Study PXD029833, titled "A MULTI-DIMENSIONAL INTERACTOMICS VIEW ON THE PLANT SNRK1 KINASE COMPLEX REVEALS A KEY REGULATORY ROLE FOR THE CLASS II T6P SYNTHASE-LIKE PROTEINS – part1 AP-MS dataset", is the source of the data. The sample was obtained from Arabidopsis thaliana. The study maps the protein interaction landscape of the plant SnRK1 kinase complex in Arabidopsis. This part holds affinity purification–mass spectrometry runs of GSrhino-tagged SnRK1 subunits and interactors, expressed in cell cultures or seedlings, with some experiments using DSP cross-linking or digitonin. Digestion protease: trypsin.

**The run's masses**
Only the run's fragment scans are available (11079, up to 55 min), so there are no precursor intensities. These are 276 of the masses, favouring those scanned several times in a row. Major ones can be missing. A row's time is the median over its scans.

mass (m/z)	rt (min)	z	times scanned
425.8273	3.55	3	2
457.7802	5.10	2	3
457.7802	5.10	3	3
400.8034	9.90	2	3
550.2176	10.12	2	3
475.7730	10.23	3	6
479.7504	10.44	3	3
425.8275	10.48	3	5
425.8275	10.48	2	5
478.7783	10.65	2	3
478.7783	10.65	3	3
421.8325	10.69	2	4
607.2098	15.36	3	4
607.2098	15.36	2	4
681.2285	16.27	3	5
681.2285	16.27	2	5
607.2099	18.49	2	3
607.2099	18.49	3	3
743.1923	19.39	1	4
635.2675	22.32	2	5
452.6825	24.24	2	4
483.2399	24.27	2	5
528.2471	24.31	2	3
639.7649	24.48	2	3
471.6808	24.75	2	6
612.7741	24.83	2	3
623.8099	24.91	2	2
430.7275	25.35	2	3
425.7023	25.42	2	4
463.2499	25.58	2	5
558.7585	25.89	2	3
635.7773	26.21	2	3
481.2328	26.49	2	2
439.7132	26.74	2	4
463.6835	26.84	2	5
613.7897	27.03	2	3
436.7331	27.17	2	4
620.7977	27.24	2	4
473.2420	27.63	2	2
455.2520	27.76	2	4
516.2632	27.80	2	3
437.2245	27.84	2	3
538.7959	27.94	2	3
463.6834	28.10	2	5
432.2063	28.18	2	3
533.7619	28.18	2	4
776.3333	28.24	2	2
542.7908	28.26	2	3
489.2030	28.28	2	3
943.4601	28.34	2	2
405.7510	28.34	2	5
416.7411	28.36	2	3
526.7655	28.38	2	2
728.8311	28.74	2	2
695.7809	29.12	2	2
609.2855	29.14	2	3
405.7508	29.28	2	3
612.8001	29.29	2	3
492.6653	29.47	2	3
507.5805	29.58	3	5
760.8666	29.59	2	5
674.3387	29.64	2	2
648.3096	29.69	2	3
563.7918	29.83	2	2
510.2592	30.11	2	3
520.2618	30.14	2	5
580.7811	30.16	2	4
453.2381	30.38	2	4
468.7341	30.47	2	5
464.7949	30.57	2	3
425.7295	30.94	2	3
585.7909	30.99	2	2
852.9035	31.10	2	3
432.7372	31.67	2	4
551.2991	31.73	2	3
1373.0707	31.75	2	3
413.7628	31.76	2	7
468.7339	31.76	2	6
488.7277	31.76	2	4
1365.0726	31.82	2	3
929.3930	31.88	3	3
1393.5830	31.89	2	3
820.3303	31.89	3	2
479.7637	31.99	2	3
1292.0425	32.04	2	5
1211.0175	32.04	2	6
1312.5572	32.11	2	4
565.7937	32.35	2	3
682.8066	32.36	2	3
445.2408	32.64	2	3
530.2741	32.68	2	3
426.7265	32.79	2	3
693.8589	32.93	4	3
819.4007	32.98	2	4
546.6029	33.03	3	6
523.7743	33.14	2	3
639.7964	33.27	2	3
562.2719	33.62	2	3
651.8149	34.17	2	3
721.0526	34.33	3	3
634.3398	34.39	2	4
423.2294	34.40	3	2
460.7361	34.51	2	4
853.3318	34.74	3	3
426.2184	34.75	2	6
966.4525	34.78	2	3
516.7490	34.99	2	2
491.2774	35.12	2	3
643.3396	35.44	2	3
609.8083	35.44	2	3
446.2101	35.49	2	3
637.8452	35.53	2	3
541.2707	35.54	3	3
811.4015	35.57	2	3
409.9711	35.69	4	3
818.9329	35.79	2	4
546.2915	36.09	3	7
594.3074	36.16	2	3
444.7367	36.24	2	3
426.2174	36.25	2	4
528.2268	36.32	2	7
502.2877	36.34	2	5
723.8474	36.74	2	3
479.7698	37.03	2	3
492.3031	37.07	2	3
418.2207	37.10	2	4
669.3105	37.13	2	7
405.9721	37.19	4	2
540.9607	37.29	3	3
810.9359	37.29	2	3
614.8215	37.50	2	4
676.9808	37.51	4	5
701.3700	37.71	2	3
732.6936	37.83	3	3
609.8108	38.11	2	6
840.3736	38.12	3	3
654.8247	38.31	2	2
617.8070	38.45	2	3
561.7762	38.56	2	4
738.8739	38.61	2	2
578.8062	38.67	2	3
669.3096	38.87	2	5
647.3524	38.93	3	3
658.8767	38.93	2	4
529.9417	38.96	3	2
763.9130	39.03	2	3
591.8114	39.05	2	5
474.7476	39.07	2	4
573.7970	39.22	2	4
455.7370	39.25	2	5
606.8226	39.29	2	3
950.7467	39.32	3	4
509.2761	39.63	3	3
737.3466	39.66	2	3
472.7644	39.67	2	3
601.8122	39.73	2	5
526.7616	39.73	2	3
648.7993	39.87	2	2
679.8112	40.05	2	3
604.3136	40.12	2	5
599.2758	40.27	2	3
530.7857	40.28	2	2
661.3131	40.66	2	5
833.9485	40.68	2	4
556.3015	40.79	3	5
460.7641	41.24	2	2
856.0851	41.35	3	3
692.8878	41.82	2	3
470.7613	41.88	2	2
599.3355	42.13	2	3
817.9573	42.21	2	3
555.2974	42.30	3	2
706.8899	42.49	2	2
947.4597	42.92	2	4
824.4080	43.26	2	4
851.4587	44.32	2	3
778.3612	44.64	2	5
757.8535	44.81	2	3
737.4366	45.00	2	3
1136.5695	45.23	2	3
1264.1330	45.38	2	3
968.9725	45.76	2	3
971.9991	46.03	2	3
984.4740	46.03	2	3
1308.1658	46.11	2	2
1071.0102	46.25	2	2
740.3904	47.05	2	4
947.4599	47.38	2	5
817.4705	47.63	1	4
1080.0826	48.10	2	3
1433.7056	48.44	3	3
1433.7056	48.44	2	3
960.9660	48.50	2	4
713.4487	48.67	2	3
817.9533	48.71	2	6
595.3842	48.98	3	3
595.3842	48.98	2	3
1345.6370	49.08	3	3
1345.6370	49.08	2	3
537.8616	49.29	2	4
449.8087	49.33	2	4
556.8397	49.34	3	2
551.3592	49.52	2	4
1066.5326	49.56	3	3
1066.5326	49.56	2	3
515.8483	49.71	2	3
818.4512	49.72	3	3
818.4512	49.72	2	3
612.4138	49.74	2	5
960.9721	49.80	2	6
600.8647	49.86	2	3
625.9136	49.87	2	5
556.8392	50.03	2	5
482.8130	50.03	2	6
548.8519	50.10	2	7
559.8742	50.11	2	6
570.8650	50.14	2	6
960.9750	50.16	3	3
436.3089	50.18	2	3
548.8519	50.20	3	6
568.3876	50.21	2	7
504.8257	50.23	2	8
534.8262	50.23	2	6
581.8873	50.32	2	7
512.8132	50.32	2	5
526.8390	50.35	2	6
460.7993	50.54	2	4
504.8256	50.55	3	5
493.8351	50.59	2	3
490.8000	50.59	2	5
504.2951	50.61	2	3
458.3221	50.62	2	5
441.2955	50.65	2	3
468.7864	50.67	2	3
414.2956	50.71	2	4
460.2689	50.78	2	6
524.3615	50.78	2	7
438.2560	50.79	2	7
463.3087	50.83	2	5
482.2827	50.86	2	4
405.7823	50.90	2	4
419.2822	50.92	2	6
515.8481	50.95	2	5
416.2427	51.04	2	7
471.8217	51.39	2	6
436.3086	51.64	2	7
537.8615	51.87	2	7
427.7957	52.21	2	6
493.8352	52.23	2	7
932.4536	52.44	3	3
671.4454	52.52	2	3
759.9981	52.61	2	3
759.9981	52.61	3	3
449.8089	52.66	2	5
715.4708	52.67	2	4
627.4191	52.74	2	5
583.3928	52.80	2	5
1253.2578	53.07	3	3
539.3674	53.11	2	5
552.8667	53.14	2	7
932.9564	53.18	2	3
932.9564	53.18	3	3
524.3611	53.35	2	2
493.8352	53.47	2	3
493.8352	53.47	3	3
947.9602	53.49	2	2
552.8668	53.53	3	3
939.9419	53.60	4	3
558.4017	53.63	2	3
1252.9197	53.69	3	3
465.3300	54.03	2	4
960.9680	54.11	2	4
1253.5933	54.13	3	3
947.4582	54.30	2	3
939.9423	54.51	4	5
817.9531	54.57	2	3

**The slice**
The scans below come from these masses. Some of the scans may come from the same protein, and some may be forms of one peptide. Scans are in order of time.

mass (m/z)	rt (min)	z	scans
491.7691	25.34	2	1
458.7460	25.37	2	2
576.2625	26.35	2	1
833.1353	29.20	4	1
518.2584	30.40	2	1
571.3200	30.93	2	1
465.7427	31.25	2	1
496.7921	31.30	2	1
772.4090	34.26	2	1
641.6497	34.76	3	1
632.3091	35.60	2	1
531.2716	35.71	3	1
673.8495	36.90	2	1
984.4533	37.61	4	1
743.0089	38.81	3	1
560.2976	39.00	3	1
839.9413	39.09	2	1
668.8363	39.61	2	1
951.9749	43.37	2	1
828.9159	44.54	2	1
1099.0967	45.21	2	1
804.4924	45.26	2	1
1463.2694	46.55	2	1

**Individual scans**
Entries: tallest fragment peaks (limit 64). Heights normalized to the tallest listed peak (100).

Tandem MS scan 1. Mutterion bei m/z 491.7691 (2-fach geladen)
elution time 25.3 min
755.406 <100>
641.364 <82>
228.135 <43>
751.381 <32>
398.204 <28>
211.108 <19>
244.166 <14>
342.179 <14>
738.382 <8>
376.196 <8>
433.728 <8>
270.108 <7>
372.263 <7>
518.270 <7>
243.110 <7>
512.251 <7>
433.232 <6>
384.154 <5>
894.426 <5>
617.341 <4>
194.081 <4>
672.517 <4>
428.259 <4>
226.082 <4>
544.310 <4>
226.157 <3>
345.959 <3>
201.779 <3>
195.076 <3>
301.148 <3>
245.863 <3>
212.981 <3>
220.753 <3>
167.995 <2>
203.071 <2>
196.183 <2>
Interpreted peaks: 244.166 [y(2) +PK], 372.263 [y(3) +K], 544.310 [y(5) +GD], 641.364 [y(6) +P], 755.406 [y(7) +N], 228.135 [b(2) +VQ], 342.179 [b(3) +N], 226.157 [y(2)-H2O], 738.382 [y(7)-NH3], 433.232 [y(8)-H2O 2+], 433.728 [y(8)-NH3 2+], 211.108 [b(2)-NH3], 243.110 [internal-QN], 270.108 [internal-PGD], 384.154 [internal-NPGD], 398.204 [internal-PGDK]
Candidate sequences:
- VQNPGDKPK (99%)
Protein: Clustered mitochondria protein (FMT, F4J5S1)

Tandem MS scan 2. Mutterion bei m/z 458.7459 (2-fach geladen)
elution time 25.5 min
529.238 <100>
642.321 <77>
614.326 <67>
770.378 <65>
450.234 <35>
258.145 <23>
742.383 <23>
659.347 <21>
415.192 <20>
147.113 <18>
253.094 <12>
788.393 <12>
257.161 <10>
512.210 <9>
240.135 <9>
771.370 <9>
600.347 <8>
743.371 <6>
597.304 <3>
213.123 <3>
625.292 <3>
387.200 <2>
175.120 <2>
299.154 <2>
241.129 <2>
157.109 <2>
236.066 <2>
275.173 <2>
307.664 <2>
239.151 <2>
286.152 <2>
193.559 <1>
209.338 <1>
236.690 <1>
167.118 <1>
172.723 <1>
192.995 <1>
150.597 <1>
Interpreted peaks: 147.113 [y(1) +K], 275.173 [y(2) +Q], 286.152 [b(2) +RE], 415.192 [b(3) +E], 529.238 [b(4) +N], 642.321 [b(5) +L], 770.378 [b(6) +Q], 257.161 [y(2)-H2O], 258.145 [y(2)-NH3], 307.664 [y(5)-NH3 2+], 512.210 [b(4)-NH3], 625.292 [b(5)-NH3], 387.200 [a(3)], 614.326 [a(5)], 742.383 [a(6)], 450.234 [prec-NH3 2+]
Candidate sequences:
- REENLQK (98%)
Protein: DExH-box ATP-dependent RNA helicase DExH12 (BRR2A, Q9SYP1) (or a close relative)

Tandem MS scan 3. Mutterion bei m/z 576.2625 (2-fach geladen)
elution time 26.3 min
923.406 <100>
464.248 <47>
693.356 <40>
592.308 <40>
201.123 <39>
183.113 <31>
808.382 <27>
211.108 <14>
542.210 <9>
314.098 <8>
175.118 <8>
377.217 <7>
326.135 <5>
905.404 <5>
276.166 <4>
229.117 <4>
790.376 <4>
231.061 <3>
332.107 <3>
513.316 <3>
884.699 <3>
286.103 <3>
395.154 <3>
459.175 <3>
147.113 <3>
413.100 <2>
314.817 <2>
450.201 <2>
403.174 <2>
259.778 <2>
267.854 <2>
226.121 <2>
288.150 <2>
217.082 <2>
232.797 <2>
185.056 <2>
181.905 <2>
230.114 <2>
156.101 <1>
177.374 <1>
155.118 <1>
Interpreted peaks: 175.118 [y(1) +R], 276.166 [y(2) +T], 377.217 [y(3) +T], 464.248 [y(4) +S], 592.308 [y(5) +Q], 693.356 [y(6) +T], 808.382 [y(7) +D], 923.406 [y(8) +D], 229.117 [b(2) +EV], 459.175 [b(4) +DD], 790.376 [y(7)-H2O], 905.404 [y(8)-H2O], 211.108 [b(2)-H2O], 326.135 [b(3)-H2O], 542.210 [b(5)-H2O], 201.123 [a(2)], 217.082 [internal-DT], 230.114 [internal-TQ], 231.061 [internal-DD]
Candidate sequences:
- EVDDTQSTTR (99%)
Protein: K Homology domain-containing protein (AN1_LOCUS3396, A0A654EQR5)

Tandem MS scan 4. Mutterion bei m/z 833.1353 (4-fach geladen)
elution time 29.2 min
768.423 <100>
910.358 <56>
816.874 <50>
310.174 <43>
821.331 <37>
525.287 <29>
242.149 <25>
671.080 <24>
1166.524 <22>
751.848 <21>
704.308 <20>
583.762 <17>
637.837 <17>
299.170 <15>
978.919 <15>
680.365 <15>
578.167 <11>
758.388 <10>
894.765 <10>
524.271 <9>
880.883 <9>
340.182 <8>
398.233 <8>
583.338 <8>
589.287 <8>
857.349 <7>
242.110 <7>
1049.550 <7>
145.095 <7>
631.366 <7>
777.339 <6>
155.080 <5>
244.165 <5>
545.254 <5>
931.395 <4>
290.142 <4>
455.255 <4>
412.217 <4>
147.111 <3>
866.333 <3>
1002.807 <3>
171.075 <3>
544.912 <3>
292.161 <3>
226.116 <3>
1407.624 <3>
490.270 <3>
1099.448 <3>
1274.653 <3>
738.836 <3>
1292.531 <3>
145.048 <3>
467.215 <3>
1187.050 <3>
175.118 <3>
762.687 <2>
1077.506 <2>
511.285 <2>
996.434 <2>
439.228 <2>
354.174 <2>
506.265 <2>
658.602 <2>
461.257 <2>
Interpreted peaks: no assignments
Candidate sequences: no peptide assigned

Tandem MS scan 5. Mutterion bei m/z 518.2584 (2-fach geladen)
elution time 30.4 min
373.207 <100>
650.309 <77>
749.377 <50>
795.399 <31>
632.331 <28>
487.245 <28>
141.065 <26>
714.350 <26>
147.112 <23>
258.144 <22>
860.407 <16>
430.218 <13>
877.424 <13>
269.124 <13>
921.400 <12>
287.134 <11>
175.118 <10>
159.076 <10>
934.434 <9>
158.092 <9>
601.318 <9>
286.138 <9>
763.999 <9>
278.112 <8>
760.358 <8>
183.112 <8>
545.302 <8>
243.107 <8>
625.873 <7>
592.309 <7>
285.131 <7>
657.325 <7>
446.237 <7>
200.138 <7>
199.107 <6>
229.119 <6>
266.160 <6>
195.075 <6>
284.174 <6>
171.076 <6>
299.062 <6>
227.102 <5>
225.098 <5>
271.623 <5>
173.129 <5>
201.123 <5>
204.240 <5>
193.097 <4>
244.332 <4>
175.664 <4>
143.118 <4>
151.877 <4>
Interpreted peaks: 147.112 [y(1) +K], 373.207 [y(3) +PE], 487.245 [y(4) +N], 650.309 [y(5) +Y], 749.377 [y(6) +V], 159.076 [b(2) +GT], 287.134 [b(3) +Q], 760.358 [b(7)], 258.144 [y(2)-H2O], 860.407 [y(7)-NH3], 430.218 [y(7)-H2O 2+], 141.065 [b(2)-H2O], 269.124 [b(3)-H2O], 199.107 [internal-PE-CO], 227.102 [internal-PE], 278.112 [internal-YN]
Candidate sequences:
- GTQVYNPEK (99%)
Protein: DExH-box ATP-dependent RNA helicase DExH12 (BRR2A, Q9SYP1)

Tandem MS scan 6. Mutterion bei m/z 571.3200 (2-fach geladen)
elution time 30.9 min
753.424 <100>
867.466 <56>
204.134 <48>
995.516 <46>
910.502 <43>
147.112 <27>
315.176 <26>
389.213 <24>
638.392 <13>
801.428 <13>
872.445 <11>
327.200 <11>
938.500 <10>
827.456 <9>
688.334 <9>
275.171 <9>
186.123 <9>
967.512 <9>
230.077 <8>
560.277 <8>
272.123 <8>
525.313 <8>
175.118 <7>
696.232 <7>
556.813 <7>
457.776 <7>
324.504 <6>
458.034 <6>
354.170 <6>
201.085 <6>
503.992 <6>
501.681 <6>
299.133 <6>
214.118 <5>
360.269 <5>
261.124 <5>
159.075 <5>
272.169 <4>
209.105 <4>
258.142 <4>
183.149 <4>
Interpreted peaks: 147.112 [y(1) +K], 204.134 [y(2) +G], 275.171 [y(3) +A], 389.213 [y(4) +N], 827.456 [y(8)], 159.075 [b(2) +AS], 315.176 [b(3) +R], 525.313 [b(5) +PL], 638.392 [b(6) +L], 753.424 [b(7) +D], 867.466 [b(8) +N], 938.500 [b(9) +A], 995.516 [b(10) +G], 186.123 [y(2)-H2O], 258.142 [y(3)-NH3], 910.502 [a(9)], 230.077 [internal-DN]
Candidate sequences:
- ASRPLLDNAGK (99%)
Protein: DExH-box ATP-dependent RNA helicase DExH12 (BRR2A, Q9SYP1)

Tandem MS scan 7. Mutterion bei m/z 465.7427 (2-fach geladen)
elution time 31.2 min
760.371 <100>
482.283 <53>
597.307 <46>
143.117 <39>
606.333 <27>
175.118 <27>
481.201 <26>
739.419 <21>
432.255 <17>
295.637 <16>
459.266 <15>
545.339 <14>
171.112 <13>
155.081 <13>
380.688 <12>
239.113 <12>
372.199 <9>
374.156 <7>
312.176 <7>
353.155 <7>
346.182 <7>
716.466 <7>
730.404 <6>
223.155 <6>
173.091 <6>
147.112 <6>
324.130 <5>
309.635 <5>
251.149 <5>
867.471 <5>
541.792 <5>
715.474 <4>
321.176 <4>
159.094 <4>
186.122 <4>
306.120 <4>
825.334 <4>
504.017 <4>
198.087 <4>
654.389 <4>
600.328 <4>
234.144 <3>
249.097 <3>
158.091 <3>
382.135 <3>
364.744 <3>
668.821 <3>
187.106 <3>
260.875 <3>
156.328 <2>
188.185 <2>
Interpreted peaks: 175.118 [y(1) +R], 312.176 [y(2) +H], 482.283 [y(4) +GI], 597.307 [y(5) +D], 760.371 [y(6) +Y], 380.688 [y(6) 2+], 171.112 [b(2) +AV], 158.091 [y(1)-NH3], 143.117 [a(2)], 223.155 [internal-IH-CO], 251.149 [internal-IH]
Candidate sequences:
- AVYDGIHR (95%)
Protein: Pentatricopeptide repeat-containing protein At3g48250, chloroplastic (At3g48250, Q9STK5)

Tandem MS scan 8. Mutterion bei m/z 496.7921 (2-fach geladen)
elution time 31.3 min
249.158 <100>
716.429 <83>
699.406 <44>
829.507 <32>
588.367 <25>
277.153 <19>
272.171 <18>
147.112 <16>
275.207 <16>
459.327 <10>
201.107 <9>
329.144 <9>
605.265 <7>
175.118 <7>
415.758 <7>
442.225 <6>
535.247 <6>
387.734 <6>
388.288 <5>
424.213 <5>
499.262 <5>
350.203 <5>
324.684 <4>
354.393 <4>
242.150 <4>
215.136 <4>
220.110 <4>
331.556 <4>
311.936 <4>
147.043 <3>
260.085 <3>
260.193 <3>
Interpreted peaks: 147.112 [y(1) +K], 275.207 [y(2) +K], 388.288 [y(3) +L], 459.327 [y(4) +A], 588.367 [y(5) +E], 716.429 [y(6) +Q], 829.507 [y(7) +L], 277.153 [b(2) +YL], 699.406 [y(6)-NH3], 350.203 [y(6)-NH3 2+], 249.158 [a(2)], 242.150 [internal-LQ], 329.144 [internal-QEA], 442.225 [internal-LQEA]
Candidate sequences:
- YLQEALKK (99%)
Protein: Clustered mitochondria protein (FMT, F4J5S1)

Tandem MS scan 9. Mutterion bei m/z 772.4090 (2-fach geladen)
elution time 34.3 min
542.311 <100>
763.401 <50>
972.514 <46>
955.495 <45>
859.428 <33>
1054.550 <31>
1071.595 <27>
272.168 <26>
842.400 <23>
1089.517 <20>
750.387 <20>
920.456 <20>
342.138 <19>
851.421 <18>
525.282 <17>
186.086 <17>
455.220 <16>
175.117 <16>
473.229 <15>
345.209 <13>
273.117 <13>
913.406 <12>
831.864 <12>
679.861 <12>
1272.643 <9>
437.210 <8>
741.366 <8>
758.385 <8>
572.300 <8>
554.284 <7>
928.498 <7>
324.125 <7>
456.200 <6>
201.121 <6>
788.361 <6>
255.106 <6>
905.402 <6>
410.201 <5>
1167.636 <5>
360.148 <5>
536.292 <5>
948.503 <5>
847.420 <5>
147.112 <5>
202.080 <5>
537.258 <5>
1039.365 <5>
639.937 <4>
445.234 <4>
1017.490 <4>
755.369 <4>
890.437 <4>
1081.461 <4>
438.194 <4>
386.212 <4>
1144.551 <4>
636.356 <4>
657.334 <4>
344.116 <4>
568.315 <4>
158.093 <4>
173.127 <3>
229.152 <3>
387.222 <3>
Interpreted peaks: 175.117 [y(1) +R], 272.168 [y(2) +P], 542.311 [y(4) +NR], 657.334 [y(5) +D], 758.385 [y(6) +T], 859.428 [y(7) +T], 972.514 [y(8) +L], 536.292 [y(9) 2+ +V], 636.356 [y(11) 2+ +SL], 679.861 [y(12) 2+ +S], 186.086 [b(2) +AN], 273.117 [b(3) +S], 360.148 [b(4) +S], 473.229 [b(5) +L], 572.300 [b(6) +V], 1272.643 [b(12)], 525.282 [y(4)-NH3], 741.366 [y(6)-NH3], 842.400 [y(7)-NH3], 955.495 [y(8)-NH3], 1054.550 [y(9)-NH3], 1167.636 [y(10)-NH3], 255.106 [b(3)-H2O], 342.138 [b(4)-H2O], 455.220 [b(5)-H2O], 456.200 [b(5)-NH3], 554.284 [b(6)-H2O], 158.093 [a(2)], 445.234 [a(5)], 763.401 [prec-H2O 2+], 173.127 [internal-SL-CO], 201.121 [internal-SL], 202.080 [internal-NS], 387.222 [internal-SSLV]
Candidate sequences:
- ANSSLVLTTDNRPR (99%)
Protein: DExH-box ATP-dependent RNA helicase DExH12 (BRR2A, Q9SYP1)

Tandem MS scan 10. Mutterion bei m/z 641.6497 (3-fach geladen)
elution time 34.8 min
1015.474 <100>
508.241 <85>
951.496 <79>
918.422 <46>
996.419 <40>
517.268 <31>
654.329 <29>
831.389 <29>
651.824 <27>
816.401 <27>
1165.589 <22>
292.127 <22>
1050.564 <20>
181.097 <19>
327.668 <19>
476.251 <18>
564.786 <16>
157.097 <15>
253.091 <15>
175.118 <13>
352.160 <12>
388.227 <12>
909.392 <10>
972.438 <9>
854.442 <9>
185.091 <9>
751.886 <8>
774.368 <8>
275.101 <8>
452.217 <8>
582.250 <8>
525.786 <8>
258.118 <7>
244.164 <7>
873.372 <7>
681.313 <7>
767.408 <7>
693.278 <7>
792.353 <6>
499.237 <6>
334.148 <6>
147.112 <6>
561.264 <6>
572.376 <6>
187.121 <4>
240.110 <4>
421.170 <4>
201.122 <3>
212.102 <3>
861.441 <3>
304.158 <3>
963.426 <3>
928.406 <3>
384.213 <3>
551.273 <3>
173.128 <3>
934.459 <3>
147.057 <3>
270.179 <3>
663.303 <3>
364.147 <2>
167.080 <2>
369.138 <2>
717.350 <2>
Interpreted peaks: 175.118 [y(1) +R], 388.227 [y(3) +VN], 517.268 [y(4) +E], 654.329 [y(5) +H], 327.668 [y(5) 2+], 767.408 [y(6) +L], 384.213 [y(6) 2+], 854.442 [y(7) +S], 951.496 [y(8) +P], 476.251 [y(8) 2+], 1050.564 [y(9) +V], 525.786 [y(9) 2+], 1165.589 [y(10) +D], 651.824 [y(11) 2+ +H], 751.886 [y(13) 2+ +TV], 816.401 [y(14) 2+ +E], 292.127 [b(2) +YQ], 421.170 [b(3) +E], 873.372 [b(7)], 972.438 [b(8) +V], 275.101 [b(2)-NH3], 157.097 [internal-PS-CO], 167.080 [internal-PS-H2O], 173.128 [internal-TV-CO], 185.091 [internal-PS], 201.122 [internal-TV], 253.091 [internal-HD], 352.160 [internal-VHD]
Candidate sequences:
- YQETVHDVPSLHEVNR (99%)
Protein: ATP-dependent helicase BRM (BRM, Q6EVK6)

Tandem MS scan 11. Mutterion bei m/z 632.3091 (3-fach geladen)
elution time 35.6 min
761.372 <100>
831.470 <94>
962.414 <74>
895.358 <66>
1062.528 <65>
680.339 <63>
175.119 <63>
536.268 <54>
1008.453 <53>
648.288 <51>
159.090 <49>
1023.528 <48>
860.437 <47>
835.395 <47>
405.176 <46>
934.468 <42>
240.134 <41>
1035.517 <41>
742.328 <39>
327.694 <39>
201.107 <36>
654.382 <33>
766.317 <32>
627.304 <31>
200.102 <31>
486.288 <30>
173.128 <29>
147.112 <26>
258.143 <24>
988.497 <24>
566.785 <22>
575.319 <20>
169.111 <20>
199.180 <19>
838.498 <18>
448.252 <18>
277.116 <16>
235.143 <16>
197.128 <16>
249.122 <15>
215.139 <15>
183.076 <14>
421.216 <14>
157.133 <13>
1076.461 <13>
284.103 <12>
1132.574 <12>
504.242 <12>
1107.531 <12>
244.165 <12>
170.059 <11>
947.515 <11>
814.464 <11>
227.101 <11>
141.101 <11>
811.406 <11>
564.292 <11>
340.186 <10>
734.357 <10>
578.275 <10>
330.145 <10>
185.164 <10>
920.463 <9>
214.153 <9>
Interpreted peaks: no assignments
Candidate sequences: no confident match

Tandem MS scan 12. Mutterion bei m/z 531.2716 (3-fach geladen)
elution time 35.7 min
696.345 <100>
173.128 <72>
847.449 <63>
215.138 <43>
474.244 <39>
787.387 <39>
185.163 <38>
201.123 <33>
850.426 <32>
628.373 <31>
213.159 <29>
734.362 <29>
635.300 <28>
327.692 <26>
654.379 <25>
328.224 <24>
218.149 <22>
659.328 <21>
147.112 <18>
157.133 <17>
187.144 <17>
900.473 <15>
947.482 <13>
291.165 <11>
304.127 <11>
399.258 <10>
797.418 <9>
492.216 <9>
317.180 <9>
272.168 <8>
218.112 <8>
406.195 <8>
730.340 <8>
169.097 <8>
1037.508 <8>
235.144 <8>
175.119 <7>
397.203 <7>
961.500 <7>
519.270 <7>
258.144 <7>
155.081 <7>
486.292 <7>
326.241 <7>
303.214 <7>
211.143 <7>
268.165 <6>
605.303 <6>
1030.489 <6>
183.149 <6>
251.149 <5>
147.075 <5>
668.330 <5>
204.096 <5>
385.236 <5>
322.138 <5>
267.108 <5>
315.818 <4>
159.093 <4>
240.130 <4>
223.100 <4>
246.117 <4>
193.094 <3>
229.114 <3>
Interpreted peaks: 175.119 [y(1) +R], 272.168 [y(2) +P], 659.328 [y(5) +MQQ], 787.387 [y(6) +Q], 900.473 [y(7) +L], 519.270 [y(8) 2+ +H], 696.345 [y(12) 2+], 201.123 [b(2) +SL], 258.144 [b(3) +G], 173.128 [a(2)], 268.165 [internal-LGP]
Candidate sequences:
- SLGPAEHLQMQQPR (90%)
Protein: ATP-dependent helicase BRM (BRM, Q6EVK6)

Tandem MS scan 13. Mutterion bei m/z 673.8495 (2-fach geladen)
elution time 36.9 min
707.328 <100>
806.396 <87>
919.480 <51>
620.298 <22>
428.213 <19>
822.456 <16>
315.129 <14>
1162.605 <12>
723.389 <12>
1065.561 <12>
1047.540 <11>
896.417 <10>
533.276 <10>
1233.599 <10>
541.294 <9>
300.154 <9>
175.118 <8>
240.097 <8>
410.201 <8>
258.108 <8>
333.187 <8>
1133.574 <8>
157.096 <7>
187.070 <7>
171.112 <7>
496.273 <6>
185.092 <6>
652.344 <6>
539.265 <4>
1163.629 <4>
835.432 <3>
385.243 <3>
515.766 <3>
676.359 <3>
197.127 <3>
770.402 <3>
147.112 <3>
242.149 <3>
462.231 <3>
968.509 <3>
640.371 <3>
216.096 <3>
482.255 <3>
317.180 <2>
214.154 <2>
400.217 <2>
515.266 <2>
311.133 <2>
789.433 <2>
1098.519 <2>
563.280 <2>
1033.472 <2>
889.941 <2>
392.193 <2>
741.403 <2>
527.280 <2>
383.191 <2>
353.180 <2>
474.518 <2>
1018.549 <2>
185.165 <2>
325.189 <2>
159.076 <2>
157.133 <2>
Interpreted peaks: 175.118 [y(1) +R], 333.187 [y(3) +GT], 462.231 [y(4) +E], 620.298 [y(6) +SA], 707.328 [y(7) +S], 806.396 [y(8) +V], 919.480 [y(9) +L], 1047.540 [y(10) +Q], 1233.599 [y(12) +GE], 171.112 [b(2) +LG], 300.154 [b(3) +E], 428.213 [b(4) +Q], 541.294 [b(5) +L], 640.371 [b(6) +V], 515.766 [y(10)-NH3 2+], 410.201 [b(4)-H2O], 400.217 [a(4)], 159.076 [internal-SA], 187.070 [internal-GE], 214.154 [internal-QL-CO], 240.097 [internal-EQ-H2O], 242.149 [internal-QL], 258.108 [internal-EQ], 315.129 [internal-GEQ]
Candidate sequences:
- LGEQLVSSAEGTR (99%)
Protein: Dynamin-2B (DRP2B, Q9LQ55)
Probable second peptide in the scan: SQDTQLLSATER/2 at m/z 674.84, with 216.096 [b(2)], 563.280 [y(5)], 676.359 [y(6)], 1018.549 [y(9)], 1133.574 [y(10)]

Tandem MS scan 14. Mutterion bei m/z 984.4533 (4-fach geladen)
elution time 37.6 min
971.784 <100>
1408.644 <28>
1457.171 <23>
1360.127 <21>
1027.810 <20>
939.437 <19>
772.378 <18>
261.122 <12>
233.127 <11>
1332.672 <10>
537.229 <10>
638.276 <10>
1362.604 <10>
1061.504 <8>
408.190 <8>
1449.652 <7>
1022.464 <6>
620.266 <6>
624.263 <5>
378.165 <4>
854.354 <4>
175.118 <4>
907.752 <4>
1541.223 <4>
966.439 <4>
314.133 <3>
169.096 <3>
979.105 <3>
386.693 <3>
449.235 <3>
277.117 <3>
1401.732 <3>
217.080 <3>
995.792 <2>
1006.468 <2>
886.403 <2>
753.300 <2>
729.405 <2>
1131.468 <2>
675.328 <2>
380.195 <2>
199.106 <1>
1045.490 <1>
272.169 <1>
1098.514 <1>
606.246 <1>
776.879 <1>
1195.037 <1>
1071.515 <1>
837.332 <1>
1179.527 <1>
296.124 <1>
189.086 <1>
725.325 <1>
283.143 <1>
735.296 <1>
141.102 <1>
Interpreted peaks: 175.118 [y(1) +R], 449.235 [y(3) +HH], 675.328 [y(5) +PE], 772.378 [y(6) +P], 386.693 [y(6) 2+], 1022.464 [y(8) +SY], 1362.604 [y(11) +PNE], 1449.652 [y(12) +S], 725.325 [y(12) 2+], 886.403 [y(15) 2+ +GHQ], 1360.127 [y(24) 2+], 1408.644 [y(25) 2+ +P], 939.437 [y(25) 3+], 1541.223 [y(28) 2+ +PAP], 1027.810 [y(28) 3+], 1061.504 [y(29) 3+ +T], 217.080 [b(2) +SE], 314.133 [b(3) +P], 624.263 [b(5) +YF], 753.300 [b(6) +E], 854.354 [b(7) +T], 1179.527 [b(22) 2+], 1457.171 [b(27) 2+], 971.784 [b(27) 3+], 296.124 [b(3)-H2O], 606.246 [b(5)-H2O], 735.296 [b(6)-H2O], 189.086 [a(2)], 141.102 [internal-PA-CO], 169.096 [internal-PA], 199.106 [internal-TP], 233.127 [internal-PY-CO], 261.122 [internal-PY], 277.117 [internal-FE], 378.165 [internal-FET], 408.190 [internal-PYF], 537.229 [internal-EPYF], 638.276 [internal-PYFET]
Candidate sequences:
- SEPYFETPAPPPSFGHVSHVGHQSPNESYPPEHHR (99%)
Protein: Ricin B-like lectin EULS3 (EULS3, Q945P1)

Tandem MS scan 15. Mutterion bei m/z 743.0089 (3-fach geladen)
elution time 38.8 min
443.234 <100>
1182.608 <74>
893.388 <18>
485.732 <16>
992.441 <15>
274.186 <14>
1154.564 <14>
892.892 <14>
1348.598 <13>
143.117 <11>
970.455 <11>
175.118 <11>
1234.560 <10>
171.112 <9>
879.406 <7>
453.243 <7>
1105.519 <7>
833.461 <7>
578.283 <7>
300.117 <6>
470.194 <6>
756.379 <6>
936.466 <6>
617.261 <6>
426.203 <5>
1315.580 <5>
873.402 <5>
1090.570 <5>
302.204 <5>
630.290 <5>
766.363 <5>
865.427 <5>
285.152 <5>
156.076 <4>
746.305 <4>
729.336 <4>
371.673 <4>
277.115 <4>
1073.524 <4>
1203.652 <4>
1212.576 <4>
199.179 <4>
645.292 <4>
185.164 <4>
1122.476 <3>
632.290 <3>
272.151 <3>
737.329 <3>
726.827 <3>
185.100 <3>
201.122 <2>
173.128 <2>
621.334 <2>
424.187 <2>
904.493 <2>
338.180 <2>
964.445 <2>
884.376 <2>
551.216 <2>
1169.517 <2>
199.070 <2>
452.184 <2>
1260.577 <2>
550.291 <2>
Interpreted peaks: 175.118 [y(1) +R], 443.234 [y(4) +PGN], 645.292 [y(6) +SD], 371.673 [y(7) 2+ +P], 879.406 [y(8) +H], 1122.476 [y(10) +EN], 470.194 [b(5)], 617.261 [b(6) +F], 746.305 [b(7) +E], 893.388 [b(8) +F], 992.441 [b(9) +V], 1105.519 [b(10) +I], 1234.560 [b(11) +E], 1348.598 [b(12) +N], 892.892 [b(16) 2+], 426.203 [y(4)-NH3], 452.184 [b(5)-H2O], 884.376 [b(16)-NH3 2+], 964.445 [a(9)], 737.329 [prec-NH3 3+], 277.115 [internal-FE], 300.117 [internal-PSD]
Candidate sequences:
- SSGTHFEFVIENHPSDPGNR (99%)
Protein: E3 ubiquitin-protein ligase RING1-like (At3g19950, Q8LPN7)

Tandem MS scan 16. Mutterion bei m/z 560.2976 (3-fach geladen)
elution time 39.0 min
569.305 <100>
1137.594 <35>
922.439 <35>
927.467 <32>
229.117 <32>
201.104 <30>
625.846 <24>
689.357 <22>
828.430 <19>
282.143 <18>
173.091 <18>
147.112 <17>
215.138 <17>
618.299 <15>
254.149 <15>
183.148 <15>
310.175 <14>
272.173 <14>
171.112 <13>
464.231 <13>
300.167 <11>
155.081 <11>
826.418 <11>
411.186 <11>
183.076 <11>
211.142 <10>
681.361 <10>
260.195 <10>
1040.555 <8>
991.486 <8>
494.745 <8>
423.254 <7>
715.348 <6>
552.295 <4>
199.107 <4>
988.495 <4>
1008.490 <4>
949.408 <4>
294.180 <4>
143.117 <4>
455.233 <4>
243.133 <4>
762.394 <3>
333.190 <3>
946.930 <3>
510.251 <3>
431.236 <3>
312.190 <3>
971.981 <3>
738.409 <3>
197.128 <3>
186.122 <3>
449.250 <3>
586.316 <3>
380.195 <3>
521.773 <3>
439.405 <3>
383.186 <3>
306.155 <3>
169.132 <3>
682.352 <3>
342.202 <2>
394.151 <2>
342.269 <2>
Interpreted peaks: 147.112 [y(1) +K], 310.175 [y(2) +Y], 423.254 [y(3) +L], 552.295 [y(4) +E], 689.357 [y(5) +H], 826.418 [y(6) +H], 927.467 [y(7) +T], 464.231 [y(7) 2+], 1040.555 [y(8) +L], 1137.594 [y(9) +P], 569.305 [y(9) 2+], 625.846 [y(10) 2+ +L], 455.233 [y(7)-H2O 2+], 681.361 [y(11)-H2O 2+], 183.076 [b(2)-H2O], 282.143 [b(3)-H2O], 411.186 [b(4)-H2O], 173.091 [a(2)], 143.117 [internal-AV-CO], 171.112 [internal-AV], 183.148 [internal-LP-CO], 197.128 [internal-LT-H2O], 211.142 [internal-LP], 215.138 [internal-LT], 229.117 [internal-VE], 243.133 [internal-EL], 294.180 [internal-PLT-H2O], 312.190 [internal-PLT], 342.202 [internal-VEL], 449.250 [internal-PLTH], 715.348 [internal-PLTHHE]
Candidate sequences:
- EAVELPLTHHELYK (99%)
Protein: 26S proteasome regulatory subunit 6B homolog (RPT3, Q9SEI4)

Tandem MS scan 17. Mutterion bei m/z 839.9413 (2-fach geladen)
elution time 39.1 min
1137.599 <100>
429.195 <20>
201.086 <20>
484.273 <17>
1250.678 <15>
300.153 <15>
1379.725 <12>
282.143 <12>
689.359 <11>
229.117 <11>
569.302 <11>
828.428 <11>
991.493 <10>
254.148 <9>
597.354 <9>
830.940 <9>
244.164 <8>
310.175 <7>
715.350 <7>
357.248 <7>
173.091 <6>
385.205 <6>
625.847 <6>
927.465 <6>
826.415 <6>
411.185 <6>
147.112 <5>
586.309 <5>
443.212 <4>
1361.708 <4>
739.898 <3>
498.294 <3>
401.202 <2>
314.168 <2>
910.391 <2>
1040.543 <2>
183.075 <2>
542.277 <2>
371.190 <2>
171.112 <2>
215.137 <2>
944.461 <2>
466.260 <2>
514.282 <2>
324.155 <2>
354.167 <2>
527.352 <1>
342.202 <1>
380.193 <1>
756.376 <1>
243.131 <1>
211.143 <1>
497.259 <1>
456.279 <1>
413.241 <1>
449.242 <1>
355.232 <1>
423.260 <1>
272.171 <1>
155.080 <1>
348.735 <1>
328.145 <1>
Same neutral mass as scan 16, at another charge and at about the same time. Recurring here: that scan's y(3), y(5), y(6), y(7), y(8), y(9), y(9) 2+ and y(10) 2+.
Interpreted peaks: 147.112 [y(1) +K], 310.175 [y(2) +Y], 423.260 [y(3) +L], 689.359 [y(5) +HE], 826.415 [y(6) +H], 927.465 [y(7) +T], 1040.543 [y(8) +L], 1137.599 [y(9) +P], 569.302 [y(9) 2+], 1250.678 [y(10) +L], 625.847 [y(10) 2+], 1379.725 [y(11) +E], 739.898 [y(12) 2+ +V], 201.086 [b(2) +EA], 300.153 [b(3) +V], 429.195 [b(4) +E], 542.277 [b(5) +L], 1361.708 [y(11)-H2O], 183.075 [b(2)-H2O], 282.143 [b(3)-H2O], 411.185 [b(4)-H2O], 173.091 [a(2)], 401.202 [a(4)], 514.282 [a(5)], 830.940 [prec-H2O 2+], 171.112 [internal-AV], 211.143 [internal-LP], 215.137 [internal-LT], 229.117 [internal-VE], 243.131 [internal-EL], 342.202 [internal-VEL], 380.193 [internal-HEL], 586.309 [internal-PLTHH], 715.350 [internal-PLTHHE]
Candidate sequences:
- EAVELPLTHHELYK (99%)
Protein: 26S proteasome regulatory subunit 6B homolog (RPT3, Q9SEI4)

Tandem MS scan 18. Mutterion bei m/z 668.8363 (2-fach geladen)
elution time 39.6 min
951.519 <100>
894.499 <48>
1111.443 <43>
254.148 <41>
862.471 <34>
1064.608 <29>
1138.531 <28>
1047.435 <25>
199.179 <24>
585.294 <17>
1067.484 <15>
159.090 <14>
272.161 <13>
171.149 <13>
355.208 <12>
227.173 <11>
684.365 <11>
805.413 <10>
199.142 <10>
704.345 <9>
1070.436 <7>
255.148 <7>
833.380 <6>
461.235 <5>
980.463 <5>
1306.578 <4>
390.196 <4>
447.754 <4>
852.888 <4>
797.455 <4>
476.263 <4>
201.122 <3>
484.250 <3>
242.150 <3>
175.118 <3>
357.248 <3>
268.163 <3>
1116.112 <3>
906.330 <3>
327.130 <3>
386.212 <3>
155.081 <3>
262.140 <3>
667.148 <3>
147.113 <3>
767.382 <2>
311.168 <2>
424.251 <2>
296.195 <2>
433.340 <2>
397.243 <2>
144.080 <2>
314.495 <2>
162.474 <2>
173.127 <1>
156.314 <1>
Interpreted peaks: 175.118 [y(1) +R], 386.212 [y(3) +PN], 704.345 [y(6) +GNF], 833.380 [y(7) +E], 980.463 [y(8) +F], 1067.484 [y(9) +S], 1138.531 [y(10) +A], 199.142 [b(2) +VV], 171.149 [a(2)]
Candidate sequences:
- VVASFEGNFPNR (90%)
Protein: Dynamin-2B (DRP2B, Q9LQ55) (or a close relative)

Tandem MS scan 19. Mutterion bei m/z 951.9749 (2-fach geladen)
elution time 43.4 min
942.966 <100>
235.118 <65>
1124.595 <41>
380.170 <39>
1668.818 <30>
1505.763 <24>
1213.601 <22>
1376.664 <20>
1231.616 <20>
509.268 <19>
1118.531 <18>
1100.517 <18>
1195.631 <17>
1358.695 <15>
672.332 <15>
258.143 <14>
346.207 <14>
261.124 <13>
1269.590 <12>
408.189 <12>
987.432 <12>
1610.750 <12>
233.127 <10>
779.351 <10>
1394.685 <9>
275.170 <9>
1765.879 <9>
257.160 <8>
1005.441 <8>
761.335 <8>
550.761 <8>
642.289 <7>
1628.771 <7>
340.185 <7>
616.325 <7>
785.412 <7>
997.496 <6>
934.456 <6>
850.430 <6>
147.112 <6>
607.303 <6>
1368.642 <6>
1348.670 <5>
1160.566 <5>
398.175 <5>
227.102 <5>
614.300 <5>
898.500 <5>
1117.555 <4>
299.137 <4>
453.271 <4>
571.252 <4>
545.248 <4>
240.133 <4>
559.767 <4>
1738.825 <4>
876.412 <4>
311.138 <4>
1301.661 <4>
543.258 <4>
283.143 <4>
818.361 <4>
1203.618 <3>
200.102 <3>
Interpreted peaks: no assignments
Candidate sequences: unknown

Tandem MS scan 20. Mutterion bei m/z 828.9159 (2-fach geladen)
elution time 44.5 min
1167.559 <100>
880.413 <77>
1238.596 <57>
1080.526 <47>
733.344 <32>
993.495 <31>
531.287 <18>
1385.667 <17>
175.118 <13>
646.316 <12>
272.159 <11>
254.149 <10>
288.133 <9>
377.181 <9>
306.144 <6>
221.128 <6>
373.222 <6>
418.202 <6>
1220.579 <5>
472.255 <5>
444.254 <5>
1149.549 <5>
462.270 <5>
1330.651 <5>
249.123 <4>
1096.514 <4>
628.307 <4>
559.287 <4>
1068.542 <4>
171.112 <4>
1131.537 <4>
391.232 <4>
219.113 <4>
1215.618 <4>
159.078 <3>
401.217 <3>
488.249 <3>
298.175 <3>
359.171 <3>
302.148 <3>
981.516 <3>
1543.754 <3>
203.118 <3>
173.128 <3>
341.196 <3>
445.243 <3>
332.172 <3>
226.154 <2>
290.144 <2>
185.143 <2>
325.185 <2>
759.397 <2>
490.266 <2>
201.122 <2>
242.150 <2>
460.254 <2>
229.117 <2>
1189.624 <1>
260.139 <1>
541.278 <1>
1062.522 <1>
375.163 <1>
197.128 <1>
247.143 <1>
Interpreted peaks: 175.118 [y(1) +R], 290.144 [y(2) +D], 418.202 [y(3) +Q], 531.287 [y(4) +L], 646.316 [y(5) +D], 733.344 [y(6) +S], 880.413 [y(7) +F], 993.495 [y(8) +I], 1080.526 [y(9) +S], 1167.559 [y(10) +S], 1238.596 [y(11) +A], 1385.667 [y(12) +F], 171.112 [b(2) +LG], 272.159 [b(3) +T], 490.266 [b(5) +FA], 628.307 [y(5)-H2O], 488.249 [y(8)-H2O 2+], 1062.522 [y(9)-H2O], 1149.549 [y(10)-H2O], 1220.579 [y(11)-H2O], 254.149 [b(3)-H2O], 401.217 [b(4)-H2O], 472.255 [b(5)-H2O], 559.287 [b(6)-H2O], 759.397 [b(8)-H2O], 462.270 [a(5)], 173.128 [internal-SI-CO], 201.122 [internal-SI], 219.113 [internal-FA], 221.128 [internal-TF-CO], 229.117 [internal-DL], 242.150 [internal-LQ], 249.123 [internal-TF], 288.133 [internal-GTF-H2O], 306.144 [internal-GTF], 377.181 [internal-GTFA]
Candidate sequences:
- LGTFASSIFSDLQDR (99%)
Protein: Probable ADP-ribosylation factor GTPase-activating protein AGD9 (AGD9, Q9FIQ0)

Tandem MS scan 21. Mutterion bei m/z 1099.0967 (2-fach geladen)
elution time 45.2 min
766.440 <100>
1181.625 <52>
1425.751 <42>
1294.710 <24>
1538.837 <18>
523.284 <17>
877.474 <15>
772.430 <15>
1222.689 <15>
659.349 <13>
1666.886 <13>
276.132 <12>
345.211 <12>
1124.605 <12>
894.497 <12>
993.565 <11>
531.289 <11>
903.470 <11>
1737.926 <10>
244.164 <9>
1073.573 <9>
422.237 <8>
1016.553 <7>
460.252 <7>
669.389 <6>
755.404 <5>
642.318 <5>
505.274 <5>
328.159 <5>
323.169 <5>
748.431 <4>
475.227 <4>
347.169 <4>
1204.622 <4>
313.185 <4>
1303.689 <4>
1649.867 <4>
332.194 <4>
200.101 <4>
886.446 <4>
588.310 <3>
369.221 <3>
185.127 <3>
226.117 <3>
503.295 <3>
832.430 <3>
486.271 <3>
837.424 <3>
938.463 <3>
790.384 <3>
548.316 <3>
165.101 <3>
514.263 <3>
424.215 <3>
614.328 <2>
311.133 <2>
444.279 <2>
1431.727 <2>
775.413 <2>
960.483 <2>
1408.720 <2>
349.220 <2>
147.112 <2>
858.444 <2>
Interpreted peaks: 147.112 [y(1) +K], 244.164 [y(2) +P], 345.211 [y(3) +T], 444.279 [y(4) +V], 669.389 [y(6) +PQ], 766.440 [y(7) +P], 894.497 [y(8) +Q], 993.565 [y(9) +V], 1124.605 [y(10) +M], 1181.625 [y(11) +G], 1294.710 [y(12) +L], 1425.751 [y(13) +M], 1538.837 [y(14) +I], 1666.886 [y(15) +Q], 1737.926 [y(16) +A], 185.127 [b(2) +AL], 332.194 [b(3) +F], 460.252 [b(4) +Q], 531.289 [b(5) +A], 659.349 [b(6) +Q], 772.430 [b(7) +I], 903.470 [b(8) +M], 1016.553 [b(9) +L], 1073.573 [b(10) +G], 1204.622 [b(11) +M], 1303.689 [b(12) +V], 1431.727 [b(13) +Q], 748.431 [y(7)-H2O], 877.474 [y(8)-NH3], 1408.720 [y(13)-NH3], 1649.867 [y(15)-NH3], 514.263 [b(5)-NH3], 642.318 [b(6)-NH3], 755.404 [b(7)-NH3], 886.446 [b(8)-NH3], 503.295 [a(5)], 200.101 [internal-QA], 226.117 [internal-QP], 276.132 [internal-FQ], 313.185 [internal-AQI], 323.169 [internal-QPP], 328.159 [internal-QAQ], 347.169 [internal-FQA], 422.237 [internal-VQPP], 475.227 [internal-FQAQ], 486.271 [internal-QIML], 523.284 [internal-PPQVT]
Candidate sequences:
- ALFQAQIMLGMVQPPQVTPK (99%)
Protein: ESP1 (AXX17_At1g68120, A0A178W8Y4)

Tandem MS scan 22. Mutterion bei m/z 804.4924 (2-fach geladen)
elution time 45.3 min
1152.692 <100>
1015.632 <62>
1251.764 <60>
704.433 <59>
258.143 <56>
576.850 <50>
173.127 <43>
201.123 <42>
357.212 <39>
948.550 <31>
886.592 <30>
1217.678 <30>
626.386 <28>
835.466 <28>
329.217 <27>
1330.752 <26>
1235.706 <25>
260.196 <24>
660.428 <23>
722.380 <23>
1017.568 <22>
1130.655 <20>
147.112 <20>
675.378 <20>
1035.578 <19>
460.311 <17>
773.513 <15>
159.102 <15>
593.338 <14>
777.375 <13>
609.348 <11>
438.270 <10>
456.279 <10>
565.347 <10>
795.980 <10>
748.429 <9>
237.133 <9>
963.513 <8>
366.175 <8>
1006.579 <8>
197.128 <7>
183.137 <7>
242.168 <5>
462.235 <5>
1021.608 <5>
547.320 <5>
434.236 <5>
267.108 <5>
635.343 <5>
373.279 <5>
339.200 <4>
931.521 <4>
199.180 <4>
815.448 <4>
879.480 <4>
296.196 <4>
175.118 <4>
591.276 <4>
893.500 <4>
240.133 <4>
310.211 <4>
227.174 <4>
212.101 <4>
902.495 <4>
Interpreted peaks: 147.112 [y(1) +K], 260.196 [y(2) +L], 373.279 [y(3) +L], 460.311 [y(4) +S], 660.428 [y(6) +SL], 773.513 [y(7) +L], 886.592 [y(8) +L], 1015.632 [y(9) +E], 1152.692 [y(10) +H], 576.850 [y(10) 2+], 1251.764 [y(11) +V], 626.386 [y(11) 2+], 704.433 [y(13) 2+ +GV], 201.123 [b(2) +TV], 258.143 [b(3) +G], 357.212 [b(4) +V], 456.279 [b(5) +V], 593.338 [b(6) +H], 722.380 [b(7) +E], 835.466 [b(8) +L], 948.550 [b(9) +L], 1035.578 [b(10) +S], 1235.706 [b(12) +LS], 240.133 [b(3)-H2O], 339.200 [b(4)-H2O], 438.270 [b(5)-H2O], 1017.568 [b(10)-H2O], 1130.655 [b(11)-H2O], 1217.678 [b(12)-H2O], 609.348 [b(12)-H2O 2+], 1330.752 [b(13)-H2O], 173.127 [a(2)], 329.217 [a(4)], 565.347 [a(6)], 795.980 [prec-NH3 2+], 199.180 [internal-LL-CO], 227.174 [internal-LL], 237.133 [internal-VH], 267.108 [internal-HE], 366.175 [internal-VHE]
Candidate sequences:
- TVGVVHELLSLSLLK (99%)
Protein: PORR domain-containing protein (Q8L9L1)

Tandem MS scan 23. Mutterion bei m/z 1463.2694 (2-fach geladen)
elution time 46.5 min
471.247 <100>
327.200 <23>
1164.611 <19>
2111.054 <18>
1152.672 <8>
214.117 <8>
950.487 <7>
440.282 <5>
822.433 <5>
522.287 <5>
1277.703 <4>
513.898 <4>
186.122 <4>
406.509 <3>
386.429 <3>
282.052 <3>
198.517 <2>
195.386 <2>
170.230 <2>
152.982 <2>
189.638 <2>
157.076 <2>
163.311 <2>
Interpreted peaks: 522.287 [y(4)], 950.487 [y(8)], 1164.611 [y(10) +TI], 1277.703 [y(11) +L], 2111.054 [y(20)], 214.117 [b(2) +NV], 327.200 [b(3) +L], 440.282 [b(4) +I], 186.122 [a(2)]
Candidate sequences:
- NVLIFDLGGGTFDVSLLTIEEGIFEVK (90%)
Protein: Heat shock 70 kDa protein 1 (HSP70-1, P22953) (or a close relative)

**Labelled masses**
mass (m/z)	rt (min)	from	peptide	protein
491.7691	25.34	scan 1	VQNPGDKPK	FMT
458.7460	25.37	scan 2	REENLQK	BRR2A (or a close relative)
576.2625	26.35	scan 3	EVDDTQSTTR	K Homology domain-containing protein (A0A654EQR5)
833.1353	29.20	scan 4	unknown	-
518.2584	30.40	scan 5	GTQVYNPEK	BRR2A
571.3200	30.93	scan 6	ASRPLLDNAGK	BRR2A
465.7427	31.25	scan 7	AVYDGIHR	At3g48250
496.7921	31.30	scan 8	YLQEALKK	FMT
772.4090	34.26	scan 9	ANSSLVLTTDNRPR	BRR2A
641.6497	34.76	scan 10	YQETVHDVPSLHEVNR	BRM
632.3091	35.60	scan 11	unknown	-
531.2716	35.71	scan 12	SLGPAEHLQMQQPR	BRM
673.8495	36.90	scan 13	LGEQLVSSAEGTR	DRP2B
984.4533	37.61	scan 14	SEPYFETPAPPPSFGHVSHVGHQSPNESYPPEHHR	EULS3
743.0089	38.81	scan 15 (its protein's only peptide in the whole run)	SSGTHFEFVIENHPSDPGNR	At3g19950 (rests on one peptide)
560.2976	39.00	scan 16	EAVELPLTHHELYK	RPT3
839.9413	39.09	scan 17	EAVELPLTHHELYK	RPT3
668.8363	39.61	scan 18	VVASFEGNFPNR	DRP2B (or a close relative)
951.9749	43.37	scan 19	unknown	-
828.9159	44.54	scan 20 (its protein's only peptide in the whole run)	LGTFASSIFSDLQDR	AGD9 (rests on one peptide)
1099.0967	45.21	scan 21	ALFQAQIMLGMVQPPQVTPK	ESP1 (A0A178W8Y4)
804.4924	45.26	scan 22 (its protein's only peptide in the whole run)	TVGVVHELLSLSLLK	PORR domain-containing protein (Q8L9L1) (rests on one peptide)
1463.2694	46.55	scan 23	NVLIFDLGGGTFDVSLLTIEEGIFEVK	HSP70-1 (or a close relative)

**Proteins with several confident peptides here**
- Scans 1 and 8: 2 peptides of Clustered mitochondria protein (FMT, F4J5S1). These scans cover residues 229-237 and 1173-1180 of its 1407 residues.
- Scans 2, 5, 6 and 9: 4 peptides of DExH-box ATP-dependent RNA helicase DExH12 (BRR2A, Q9SYP1). These scans cover residues 21-34, 387-393, 854-862 and 1718-1728 of its 2171 residues. 1 of the peptides could also come from a close relative.
- Scans 10 and 12: 2 peptides of ATP-dependent helicase BRM (BRM, Q6EVK6). These scans cover residues 413-426 and 1518-1533 of its 2193 residues.
- Scans 13 and 18: 2 peptides of Dynamin-2B (DRP2B, Q9LQ55). These scans cover residues 323-335 and 363-374 of its 920 residues. 1 of the peptides could also come from a close relative.